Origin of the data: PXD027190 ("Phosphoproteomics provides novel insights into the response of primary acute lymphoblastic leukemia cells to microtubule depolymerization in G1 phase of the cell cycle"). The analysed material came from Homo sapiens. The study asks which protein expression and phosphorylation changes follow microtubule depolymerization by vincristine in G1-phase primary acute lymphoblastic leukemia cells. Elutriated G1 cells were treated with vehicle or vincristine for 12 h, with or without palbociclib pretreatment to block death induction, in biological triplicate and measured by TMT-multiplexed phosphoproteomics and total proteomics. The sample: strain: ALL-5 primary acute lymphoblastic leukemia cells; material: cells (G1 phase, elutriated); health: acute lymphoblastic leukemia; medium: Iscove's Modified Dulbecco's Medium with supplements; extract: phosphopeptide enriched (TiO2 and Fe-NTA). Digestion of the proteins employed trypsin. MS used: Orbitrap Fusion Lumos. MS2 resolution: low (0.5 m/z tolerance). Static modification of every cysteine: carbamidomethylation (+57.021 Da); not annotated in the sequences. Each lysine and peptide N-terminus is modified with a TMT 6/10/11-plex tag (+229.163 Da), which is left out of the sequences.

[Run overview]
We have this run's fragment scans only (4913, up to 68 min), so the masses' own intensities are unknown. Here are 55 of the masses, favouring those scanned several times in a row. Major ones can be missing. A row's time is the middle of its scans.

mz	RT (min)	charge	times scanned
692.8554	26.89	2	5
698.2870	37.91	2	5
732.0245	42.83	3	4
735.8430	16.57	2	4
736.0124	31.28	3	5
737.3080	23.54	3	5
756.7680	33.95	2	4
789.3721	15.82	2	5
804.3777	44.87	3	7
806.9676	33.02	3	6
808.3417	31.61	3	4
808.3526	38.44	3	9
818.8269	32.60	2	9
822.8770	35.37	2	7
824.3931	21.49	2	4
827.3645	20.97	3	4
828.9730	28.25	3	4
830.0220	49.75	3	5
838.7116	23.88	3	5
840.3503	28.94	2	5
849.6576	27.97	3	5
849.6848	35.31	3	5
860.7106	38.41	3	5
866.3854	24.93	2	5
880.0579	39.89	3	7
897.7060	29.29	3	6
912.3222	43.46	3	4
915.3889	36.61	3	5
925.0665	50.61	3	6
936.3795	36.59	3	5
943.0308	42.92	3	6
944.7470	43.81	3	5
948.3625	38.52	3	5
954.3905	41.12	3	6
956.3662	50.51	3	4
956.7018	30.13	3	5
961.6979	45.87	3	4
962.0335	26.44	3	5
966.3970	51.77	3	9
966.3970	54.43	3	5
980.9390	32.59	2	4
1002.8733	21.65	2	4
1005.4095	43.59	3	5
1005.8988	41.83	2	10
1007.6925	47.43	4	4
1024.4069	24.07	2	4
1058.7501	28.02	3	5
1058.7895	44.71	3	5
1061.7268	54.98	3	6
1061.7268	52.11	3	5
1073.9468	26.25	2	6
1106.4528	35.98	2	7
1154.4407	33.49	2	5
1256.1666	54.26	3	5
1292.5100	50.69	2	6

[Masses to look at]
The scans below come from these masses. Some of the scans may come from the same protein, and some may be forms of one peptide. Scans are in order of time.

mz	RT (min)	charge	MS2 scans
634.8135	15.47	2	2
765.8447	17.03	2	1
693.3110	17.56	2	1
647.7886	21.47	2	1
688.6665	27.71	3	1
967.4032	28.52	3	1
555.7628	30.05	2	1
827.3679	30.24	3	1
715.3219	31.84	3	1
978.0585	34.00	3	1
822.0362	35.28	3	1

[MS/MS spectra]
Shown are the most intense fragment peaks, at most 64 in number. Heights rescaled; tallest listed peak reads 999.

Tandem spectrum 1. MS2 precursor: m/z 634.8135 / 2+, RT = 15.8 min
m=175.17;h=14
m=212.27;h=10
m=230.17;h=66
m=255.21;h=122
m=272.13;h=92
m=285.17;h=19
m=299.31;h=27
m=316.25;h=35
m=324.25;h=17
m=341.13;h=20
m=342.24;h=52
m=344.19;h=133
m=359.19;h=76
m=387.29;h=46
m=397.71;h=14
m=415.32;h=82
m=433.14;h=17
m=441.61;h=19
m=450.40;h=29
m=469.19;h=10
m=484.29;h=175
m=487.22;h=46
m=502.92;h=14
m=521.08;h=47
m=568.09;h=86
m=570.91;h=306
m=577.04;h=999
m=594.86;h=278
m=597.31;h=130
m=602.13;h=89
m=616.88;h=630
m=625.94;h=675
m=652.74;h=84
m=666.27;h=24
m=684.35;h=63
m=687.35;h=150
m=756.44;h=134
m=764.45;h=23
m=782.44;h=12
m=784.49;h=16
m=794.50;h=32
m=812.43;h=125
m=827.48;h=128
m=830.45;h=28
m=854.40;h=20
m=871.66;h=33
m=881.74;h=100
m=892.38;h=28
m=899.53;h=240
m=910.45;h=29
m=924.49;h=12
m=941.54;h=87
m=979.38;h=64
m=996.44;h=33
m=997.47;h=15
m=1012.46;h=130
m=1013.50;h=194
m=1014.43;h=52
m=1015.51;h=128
Matches:
1. NAS[Phospho]LSQSPR, confident, 98%
From: WD repeat-containing protein 91 (WDR91, A4D1P6)
Peaks accounted for: prec-18(2+) at 625.94, b7-98 at 899.53, b3-98 at 484.29, y6 at 687.35, y7-98 at 756.44, b1 at 344.19, b4-98 at 597.31, y8-98 at 827.48, b6-98 at 812.43, y2-17 at 255.21, y2 at 272.13, b2 at 415.32, y3 at 359.19, b7-18 at 979.38, b5-98 at 684.35, y3-17 at 342.24, y4 at 487.22, a2 at 387.29, a1 at 316.25, b8-98 at 996.44, b6 at 910.45, b6-18 at 892.38, b5-18 at 764.45, y4-18 at 469.19

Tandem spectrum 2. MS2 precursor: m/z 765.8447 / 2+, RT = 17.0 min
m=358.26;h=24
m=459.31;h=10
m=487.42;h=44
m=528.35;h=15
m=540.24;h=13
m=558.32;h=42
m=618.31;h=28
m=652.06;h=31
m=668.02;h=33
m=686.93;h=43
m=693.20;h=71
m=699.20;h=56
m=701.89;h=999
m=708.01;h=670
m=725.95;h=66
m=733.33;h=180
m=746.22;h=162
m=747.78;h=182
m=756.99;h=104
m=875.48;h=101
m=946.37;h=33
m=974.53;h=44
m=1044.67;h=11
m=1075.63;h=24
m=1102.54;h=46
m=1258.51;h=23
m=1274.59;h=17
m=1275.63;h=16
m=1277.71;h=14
Matches:
1. QEMQEVQSS[Phospho]R, possible, 55%
2. QEMQEVQS[Phospho]SR, possible, 45%
From: Heterogeneous nuclear ribonucleoproteins A2/B1 (HNRNPA2B1, P22626)
Peaks accounted for, assuming the first: b4 at 746.22, prec-18(2+) at 756.99, b5 at 875.48, b7 at 1102.54, b2 at 487.42, b6 at 974.53, y5-98 at 558.32, b3 at 618.31, y9-98 at 1075.63, b1 at 358.26, b9-98 at 1258.51, y4-17 at 540.24

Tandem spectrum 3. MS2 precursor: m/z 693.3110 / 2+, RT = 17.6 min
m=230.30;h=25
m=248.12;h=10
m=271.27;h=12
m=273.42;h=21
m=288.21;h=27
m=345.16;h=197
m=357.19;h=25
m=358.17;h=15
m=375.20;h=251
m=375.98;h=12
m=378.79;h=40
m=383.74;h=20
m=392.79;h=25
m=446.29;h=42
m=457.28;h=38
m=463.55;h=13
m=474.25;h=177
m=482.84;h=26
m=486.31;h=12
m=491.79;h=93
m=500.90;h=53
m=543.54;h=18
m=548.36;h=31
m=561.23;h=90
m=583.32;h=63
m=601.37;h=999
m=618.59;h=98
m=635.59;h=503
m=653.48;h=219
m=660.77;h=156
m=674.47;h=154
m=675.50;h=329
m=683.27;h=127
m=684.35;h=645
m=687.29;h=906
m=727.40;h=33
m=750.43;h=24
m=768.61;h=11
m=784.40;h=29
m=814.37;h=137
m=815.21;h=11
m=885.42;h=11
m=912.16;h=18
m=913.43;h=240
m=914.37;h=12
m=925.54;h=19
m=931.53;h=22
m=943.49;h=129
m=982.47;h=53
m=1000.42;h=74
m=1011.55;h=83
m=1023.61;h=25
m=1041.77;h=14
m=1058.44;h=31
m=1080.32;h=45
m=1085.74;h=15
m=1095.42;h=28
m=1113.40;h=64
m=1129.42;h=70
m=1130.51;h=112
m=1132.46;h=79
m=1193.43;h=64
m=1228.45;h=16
Matches:
1. DESGS[Phospho]PESIR, confident, 99%
From: Ribosomal protein S6 kinase alpha-2 (RPS6KA2, Q15349)
Peaks accounted for: y5 at 601.37, b5-98 at 687.29, prec-18(2+) at 684.35, y3 at 375.20, b7-98 at 913.43, b1 at 345.16, b2 at 474.25, y8-98 at 814.37, y9-98 at 943.49, b3 at 561.23, b7 at 1011.55, b8-98 at 1000.42, b9-98 at 1113.40, b9-18 at 1193.43, y5-18 at 583.32, b8-18 at 1080.32, a2 at 446.29, y7-98 at 727.40, b6-98 at 784.40, y2 at 288.21, y3-18 at 357.19, y6-18 at 750.43, b7-98 M+1 at 914.37, y8-98 M+1 at 815.21

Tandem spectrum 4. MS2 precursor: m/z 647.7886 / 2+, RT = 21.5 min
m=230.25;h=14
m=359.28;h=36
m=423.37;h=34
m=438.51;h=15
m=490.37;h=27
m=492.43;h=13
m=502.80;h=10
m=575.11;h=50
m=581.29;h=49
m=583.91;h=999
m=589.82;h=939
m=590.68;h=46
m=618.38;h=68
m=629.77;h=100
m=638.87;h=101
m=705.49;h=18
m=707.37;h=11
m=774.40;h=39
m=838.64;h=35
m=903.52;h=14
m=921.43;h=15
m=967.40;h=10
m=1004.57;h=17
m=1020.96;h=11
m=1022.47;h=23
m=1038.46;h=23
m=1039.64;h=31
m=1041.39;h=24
Matches:
1. EMQSS[Phospho]FTR, probable, 90%
2. EMQS[Phospho]SFTR, unlikely, 5%
From: BRCA1-A complex subunit RAP80 (UIMC1, Q96RL1)
Peaks accounted for, assuming the first: prec-18(2+) at 638.87, b3 at 618.38, b5-98 at 774.40, b1 at 359.28, y7-98 at 838.64, y3 at 423.37, b2 at 490.37, b7-98 at 1022.47, b4 at 705.49, y4-98 at 492.43, y6-98 at 707.37

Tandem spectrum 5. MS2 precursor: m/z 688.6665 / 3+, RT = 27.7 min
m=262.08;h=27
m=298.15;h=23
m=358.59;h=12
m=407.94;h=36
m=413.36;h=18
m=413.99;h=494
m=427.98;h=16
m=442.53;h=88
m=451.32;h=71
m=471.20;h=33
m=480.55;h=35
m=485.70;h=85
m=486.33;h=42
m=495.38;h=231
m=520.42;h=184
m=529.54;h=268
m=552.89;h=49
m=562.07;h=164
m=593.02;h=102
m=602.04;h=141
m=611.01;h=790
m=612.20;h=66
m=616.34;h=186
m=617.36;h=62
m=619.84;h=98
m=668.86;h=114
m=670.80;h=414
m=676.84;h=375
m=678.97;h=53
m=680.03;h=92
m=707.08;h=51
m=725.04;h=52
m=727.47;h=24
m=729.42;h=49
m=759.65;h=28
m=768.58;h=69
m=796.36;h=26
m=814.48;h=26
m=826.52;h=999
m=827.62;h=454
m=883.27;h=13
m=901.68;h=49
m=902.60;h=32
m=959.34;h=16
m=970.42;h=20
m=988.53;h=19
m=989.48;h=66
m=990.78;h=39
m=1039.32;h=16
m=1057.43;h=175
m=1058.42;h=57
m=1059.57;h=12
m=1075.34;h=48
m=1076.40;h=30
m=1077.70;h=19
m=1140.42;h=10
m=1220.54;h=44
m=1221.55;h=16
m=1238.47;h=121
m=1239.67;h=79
Matches:
1. SSS[Phospho]VGSSSSYPISPAVSR, possible, 40%
2. SS[Phospho]SVGSSSSYPISPAVSR, unlikely, 35%
3. S[Phospho]SSVGSSSSYPISPAVSR, unlikely, 20%
From: Plectin (PLEC, Q15149)
Peaks accounted for, assuming the first: y8 at 826.52, b10-18(2+) at 611.01, y8(2+) at 413.99, y8 M+1 at 827.62, b9-18(2+) or y5 at 529.54, y9(2+) at 495.38, y6 at 616.34, b9-18 at 1057.43, b10 at 1238.47, y9 at 989.48, y6 M+1 at 617.36, b9-18 M+1 at 1058.42, b12(2+) at 725.04, y7 at 729.42, b9 at 1075.34, b10-18 at 1220.54, y9-18(2+) at 486.33, b9 M+1 at 1076.40, y2 at 262.08, b6 at 814.48, b6-18 at 796.36, b5 at 727.47, b8 at 988.53, b10-18 M+1 at 1221.55, b10-98 at 1140.42

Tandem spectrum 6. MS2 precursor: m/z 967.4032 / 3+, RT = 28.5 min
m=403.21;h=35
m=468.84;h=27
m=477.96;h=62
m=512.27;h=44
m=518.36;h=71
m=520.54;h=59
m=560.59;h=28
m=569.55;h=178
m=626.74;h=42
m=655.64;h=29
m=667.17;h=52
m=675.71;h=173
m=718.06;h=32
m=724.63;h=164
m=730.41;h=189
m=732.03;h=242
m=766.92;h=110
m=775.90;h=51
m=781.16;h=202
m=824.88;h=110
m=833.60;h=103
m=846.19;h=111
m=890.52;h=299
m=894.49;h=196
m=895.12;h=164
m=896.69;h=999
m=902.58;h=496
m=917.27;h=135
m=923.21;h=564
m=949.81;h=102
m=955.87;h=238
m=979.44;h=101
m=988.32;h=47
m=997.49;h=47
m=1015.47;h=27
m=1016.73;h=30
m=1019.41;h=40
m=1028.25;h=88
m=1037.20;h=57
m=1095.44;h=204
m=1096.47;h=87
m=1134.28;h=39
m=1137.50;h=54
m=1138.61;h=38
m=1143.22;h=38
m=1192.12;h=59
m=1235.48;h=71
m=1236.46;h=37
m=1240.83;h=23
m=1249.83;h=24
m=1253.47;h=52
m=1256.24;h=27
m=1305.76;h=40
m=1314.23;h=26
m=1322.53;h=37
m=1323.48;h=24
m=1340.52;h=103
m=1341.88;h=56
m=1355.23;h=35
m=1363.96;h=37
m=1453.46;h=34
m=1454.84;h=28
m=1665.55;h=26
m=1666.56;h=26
Matches:
1. SGEEGDAEQPREGET[Phospho]PLEMDADGAT, possible, 40%
2. S[Phospho]GEEGDAEQPREGETPLEMDADGAT, unlikely, 20%
From: Carbohydrate sulfotransferase 7 (CHST7, Q9NS84), if the peptide is right
Peaks accounted for, assuming the first: b17-98(2+) at 997.49, y10 at 1019.41

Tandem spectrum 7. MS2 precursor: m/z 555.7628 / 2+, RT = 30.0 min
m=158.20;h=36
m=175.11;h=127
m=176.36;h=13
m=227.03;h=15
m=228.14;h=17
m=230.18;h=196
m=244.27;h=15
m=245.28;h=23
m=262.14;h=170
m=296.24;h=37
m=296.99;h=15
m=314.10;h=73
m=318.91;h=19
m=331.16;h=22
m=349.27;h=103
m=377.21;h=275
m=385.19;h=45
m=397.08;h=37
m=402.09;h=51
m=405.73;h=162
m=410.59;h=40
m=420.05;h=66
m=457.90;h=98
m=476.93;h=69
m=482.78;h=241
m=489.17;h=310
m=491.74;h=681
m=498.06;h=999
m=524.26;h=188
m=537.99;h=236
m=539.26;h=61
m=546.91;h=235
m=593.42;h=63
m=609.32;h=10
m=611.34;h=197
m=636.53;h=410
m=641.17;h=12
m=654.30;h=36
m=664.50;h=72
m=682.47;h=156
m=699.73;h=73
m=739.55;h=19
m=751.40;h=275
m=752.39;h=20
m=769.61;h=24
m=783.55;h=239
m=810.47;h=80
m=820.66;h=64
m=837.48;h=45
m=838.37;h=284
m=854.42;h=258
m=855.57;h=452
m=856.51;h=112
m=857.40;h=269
Matches:
1. FFSASS[Phospho]R, probable, 95%
From: Rab5 GDP/GTP exchange factor (RABGEF1, Q9UJ41)
Peaks accounted for: y5-98 at 489.17, b6-98 at 838.37, b1 at 377.21, b5-18 at 751.40, prec-18(2+) at 546.91, b3 at 611.34, b2 at 524.26, b4 at 682.47, y1 at 175.11, a1 at 349.27, b4-18 at 664.50, b3-18 at 593.42, y4-98 at 402.09, y1-17 at 158.20, a4 at 654.30, y5-98(2+) at 245.28, y3-98 at 331.16, y2-98 at 244.27

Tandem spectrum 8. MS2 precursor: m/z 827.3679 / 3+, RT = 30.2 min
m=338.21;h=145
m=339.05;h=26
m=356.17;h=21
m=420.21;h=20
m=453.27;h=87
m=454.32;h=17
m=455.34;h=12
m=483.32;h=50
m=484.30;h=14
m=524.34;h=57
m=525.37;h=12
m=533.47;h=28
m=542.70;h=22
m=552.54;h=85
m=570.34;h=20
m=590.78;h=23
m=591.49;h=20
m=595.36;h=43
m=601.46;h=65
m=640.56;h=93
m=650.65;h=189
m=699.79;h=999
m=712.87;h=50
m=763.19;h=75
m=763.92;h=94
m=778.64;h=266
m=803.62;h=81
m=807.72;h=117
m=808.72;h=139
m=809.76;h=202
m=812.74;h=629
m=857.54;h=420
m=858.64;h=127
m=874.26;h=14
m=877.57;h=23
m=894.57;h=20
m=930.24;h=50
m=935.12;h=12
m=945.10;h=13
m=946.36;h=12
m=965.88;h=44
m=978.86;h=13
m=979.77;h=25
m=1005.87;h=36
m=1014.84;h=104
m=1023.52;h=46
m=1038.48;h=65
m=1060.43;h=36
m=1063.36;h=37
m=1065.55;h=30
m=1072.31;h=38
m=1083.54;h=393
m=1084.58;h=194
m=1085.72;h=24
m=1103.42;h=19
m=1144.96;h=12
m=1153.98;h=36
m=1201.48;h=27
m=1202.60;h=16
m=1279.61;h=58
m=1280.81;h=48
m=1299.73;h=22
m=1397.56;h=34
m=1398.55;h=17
Matches:
1. GPVSGTEPEPVYS[Phospho]M[Oxidation]EAADYR, confident, 99%
From: Src substrate cortactin (CTTN, Q14247)
Peaks accounted for: y13(2+) at 812.74, b7 at 857.54, b9 at 1083.54, b9 M+1 at 1084.58, y10(2+) or y11-98(2+) at 650.65, y2 at 338.21, b7 M+1 at 858.64, b17(2+) at 1014.84, y12(2+) at 763.92, b11(2+) at 640.56, y3 at 453.27, y13-18(2+) at 803.62, y8 at 1038.48, b11 at 1279.61, y4 at 524.34, b3 at 483.32, b16-98(2+) at 930.24, b12-18(2+) at 712.87, y5 at 595.36, y11 at 1397.56, b9-18 at 1065.55, y9 at 1201.48, b10(2+) at 590.78, y11-98 at 1299.73, b4 at 570.34, y9-98 at 1103.42, y11 M+1 at 1398.55, y3 M+1 at 454.32, y10-98 at 1202.60, b3 M+1 at 484.30, y4 M+1 at 525.37

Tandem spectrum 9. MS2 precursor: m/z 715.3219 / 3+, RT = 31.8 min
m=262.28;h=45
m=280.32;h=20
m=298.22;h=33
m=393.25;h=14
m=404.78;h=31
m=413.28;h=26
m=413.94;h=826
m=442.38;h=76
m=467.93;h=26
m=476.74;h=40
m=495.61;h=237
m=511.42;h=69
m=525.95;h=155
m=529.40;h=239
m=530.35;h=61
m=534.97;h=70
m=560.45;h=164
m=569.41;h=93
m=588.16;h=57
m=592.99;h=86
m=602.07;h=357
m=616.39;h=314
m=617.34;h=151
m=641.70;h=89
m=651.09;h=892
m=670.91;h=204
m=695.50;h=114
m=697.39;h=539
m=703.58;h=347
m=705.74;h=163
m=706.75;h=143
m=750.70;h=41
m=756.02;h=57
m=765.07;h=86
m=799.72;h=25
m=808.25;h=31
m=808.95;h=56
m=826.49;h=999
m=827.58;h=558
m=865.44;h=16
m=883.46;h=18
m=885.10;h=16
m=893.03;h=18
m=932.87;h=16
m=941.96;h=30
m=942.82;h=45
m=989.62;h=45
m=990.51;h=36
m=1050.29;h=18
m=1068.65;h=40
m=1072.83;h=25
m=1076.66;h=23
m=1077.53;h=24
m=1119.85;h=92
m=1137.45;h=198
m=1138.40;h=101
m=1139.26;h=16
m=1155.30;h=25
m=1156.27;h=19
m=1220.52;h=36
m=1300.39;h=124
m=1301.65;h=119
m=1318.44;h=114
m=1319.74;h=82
Matches:
1. SSS[Phospho]VGS[Phospho]SSSYPISPAVSR, unlikely, 25%
2. SS[Phospho]SVGS[Phospho]SSSYPISPAVSR, unlikely, 20%
3. SS[Phospho]S[Phospho]VGSSSSYPISPAVSR, unlikely, 15%
4. SSS[Phospho]VGSS[Phospho]SSYPISPAVSR, unlikely, 10%
From: Plectin (PLEC, Q15149), if the peptide is right
Peaks accounted for, assuming the first: y8 at 826.49, b10-18(2+) at 651.09, y8(2+) at 413.94, y8 M+1 at 827.58, y6 at 616.39, y5 or b9-98(2+) at 529.40, y9(2+) at 495.61, b9-18 at 1137.45, y6 M+1 at 617.34, b10 at 1318.44, b9-18 M+1 at 1138.40, b9-18(2+) at 569.41, b12(2+) at 765.07, y13-98 at 1319.74, y5-18 at 511.42, b12-18(2+) at 756.02, y9 at 989.62, y2 at 262.28, b8 at 1068.65, b10-98 at 1220.52, y9 M+1 at 990.51, b16(2+) at 941.96, b9 at 1155.30, y10 at 1076.66, b9 M+1 at 1156.27, b7-98 at 883.46

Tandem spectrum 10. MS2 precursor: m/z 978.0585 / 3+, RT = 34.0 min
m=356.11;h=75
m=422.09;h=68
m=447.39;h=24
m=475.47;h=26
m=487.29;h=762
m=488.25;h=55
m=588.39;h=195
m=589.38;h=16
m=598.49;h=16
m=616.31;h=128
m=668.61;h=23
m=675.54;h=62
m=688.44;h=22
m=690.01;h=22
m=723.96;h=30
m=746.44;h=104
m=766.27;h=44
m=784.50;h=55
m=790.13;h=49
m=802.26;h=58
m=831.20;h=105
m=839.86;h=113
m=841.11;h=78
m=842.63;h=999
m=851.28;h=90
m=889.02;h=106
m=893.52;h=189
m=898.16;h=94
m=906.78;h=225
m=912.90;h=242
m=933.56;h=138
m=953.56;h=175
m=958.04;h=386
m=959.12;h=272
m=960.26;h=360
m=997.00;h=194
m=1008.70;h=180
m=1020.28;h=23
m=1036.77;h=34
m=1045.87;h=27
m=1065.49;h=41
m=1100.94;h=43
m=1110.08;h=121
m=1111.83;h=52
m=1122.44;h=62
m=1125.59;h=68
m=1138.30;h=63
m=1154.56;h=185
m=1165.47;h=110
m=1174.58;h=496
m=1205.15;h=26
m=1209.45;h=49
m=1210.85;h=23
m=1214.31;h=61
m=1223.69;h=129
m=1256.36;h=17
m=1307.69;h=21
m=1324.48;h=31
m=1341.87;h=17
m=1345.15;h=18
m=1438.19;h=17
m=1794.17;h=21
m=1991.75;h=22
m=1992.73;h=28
Matches:
1. GSTISAFDGGSDS[Phospho]SSES[Phospho]EPEEPQSR, possible, 40%
2. GSTISAFDGGSDSS[Phospho]SES[Phospho]EPEEPQSR, unlikely, 30%
3. GSTISAFDGGSDSSS[Phospho]ES[Phospho]EPEEPQSR, unlikely, 10%
From: Protein max (MAX, P61244)
Peaks accounted for, assuming the first: y7 at 842.63, y4 at 487.29, b21-98(2+) at 1174.58, b4 at 588.39, b18-98(2+) at 997.00, b7 at 893.52, b8 at 1008.70, y8-18 at 953.56, b21(2+) at 1223.69, y5 at 616.31, b20-98(2+) at 1110.08, b16-18(2+) at 889.02, b6 at 746.44, b16(2+) at 898.16, b10 at 1122.44, b5 at 675.54, b15-98(2+) at 784.50, y4 M+1 at 488.25, b14(2+) at 790.13, b9 at 1065.49, b3 at 475.47, y18(2+) at 1020.28, b4 M+1 at 589.38

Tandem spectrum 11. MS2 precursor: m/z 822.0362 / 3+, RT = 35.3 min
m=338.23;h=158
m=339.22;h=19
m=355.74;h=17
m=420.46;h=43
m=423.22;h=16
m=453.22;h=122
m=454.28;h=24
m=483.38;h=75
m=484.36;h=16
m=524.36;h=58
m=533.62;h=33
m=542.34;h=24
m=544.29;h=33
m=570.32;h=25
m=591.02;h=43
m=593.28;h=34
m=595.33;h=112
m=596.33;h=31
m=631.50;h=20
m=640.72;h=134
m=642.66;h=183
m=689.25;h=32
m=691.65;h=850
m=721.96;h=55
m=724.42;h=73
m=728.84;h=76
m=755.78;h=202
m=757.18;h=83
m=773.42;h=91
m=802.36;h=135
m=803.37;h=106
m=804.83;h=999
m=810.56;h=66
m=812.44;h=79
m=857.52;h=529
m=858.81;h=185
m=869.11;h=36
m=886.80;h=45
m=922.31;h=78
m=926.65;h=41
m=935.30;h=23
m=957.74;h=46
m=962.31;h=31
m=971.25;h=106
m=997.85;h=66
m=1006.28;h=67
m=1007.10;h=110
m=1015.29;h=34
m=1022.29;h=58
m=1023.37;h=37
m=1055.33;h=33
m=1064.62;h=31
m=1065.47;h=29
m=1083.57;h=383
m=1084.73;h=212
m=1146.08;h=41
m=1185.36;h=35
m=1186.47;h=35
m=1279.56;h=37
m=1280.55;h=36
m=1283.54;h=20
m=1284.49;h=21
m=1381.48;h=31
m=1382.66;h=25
Relative to scan 8, the neutral mass is about 16.00 Da lighter. Recurring here: scan 8's b7, b9, b10(2+), b11(2+), y2, y3, y4 and y5. Moved by the same mass, divided by the ion's charge: scan 8's y12(2+) to 755.78.
Matches:
1. GPVSGTEPEPVYS[Phospho]MEAADYR, confident, 99%
From: Src substrate cortactin (CTTN, Q14247)
Peaks accounted for: y11(2+) at 691.65, b7 at 857.52, b9 at 1083.57, b9 M+1 at 1084.73, y12(2+) at 755.78, y10(2+) or y11-98(2+) at 642.66, y2 at 338.23, b11(2+) at 640.72, y3 at 453.22, y5 at 595.33, b16(2+) at 971.25, b3 at 483.38, y6 at 724.42, y4 at 524.36, b12(2+) at 721.96, b17-98(2+) at 957.74, b10(2+) at 591.02, y14(2+) at 869.11, y9-98(2+) at 544.29, y5 M+1 at 596.33, b4 at 570.32, y3 M+1 at 454.28, y10 at 1284.49, y11-98 at 1283.54, b11-18(2+) at 631.50, b3 M+1 at 484.36

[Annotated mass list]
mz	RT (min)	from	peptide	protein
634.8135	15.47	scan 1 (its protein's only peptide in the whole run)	NAS[Phospho]LSQSPR	WDR91 (rests on one peptide)
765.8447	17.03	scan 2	QEMQEVQSS[Phospho]R (site uncertain)	HNRNPA2B1
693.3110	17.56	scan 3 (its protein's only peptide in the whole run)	DESGS[Phospho]PESIR	RPS6KA2 (rests on one peptide)
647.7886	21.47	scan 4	EMQSS[Phospho]FTR (site uncertain)	UIMC1
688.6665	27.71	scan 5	SSS[Phospho]VGSSSSYPISPAVSR (site uncertain)	PLEC
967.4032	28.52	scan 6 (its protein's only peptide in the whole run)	SGEEGDAEQPREGET[Phospho]PLEMDADGAT (only a guess)	CHST7, if the peptide is right (rests on one peptide)
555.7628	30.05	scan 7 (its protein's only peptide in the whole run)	FFSASS[Phospho]R	RABGEF1 (rests on one peptide)
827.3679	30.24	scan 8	GPVSGTEPEPVYS[Phospho]M[Oxidation]EAADYR	CTTN
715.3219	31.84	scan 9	SSS[Phospho]VGS[Phospho]SSSYPISPAVSR (only a guess)	PLEC, if the peptide is right
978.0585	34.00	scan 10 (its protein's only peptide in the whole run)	GSTISAFDGGSDS[Phospho]SSES[Phospho]EPEEPQSR (site uncertain)	MAX (rests on one peptide)
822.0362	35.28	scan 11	GPVSGTEPEPVYS[Phospho]MEAADYR	CTTN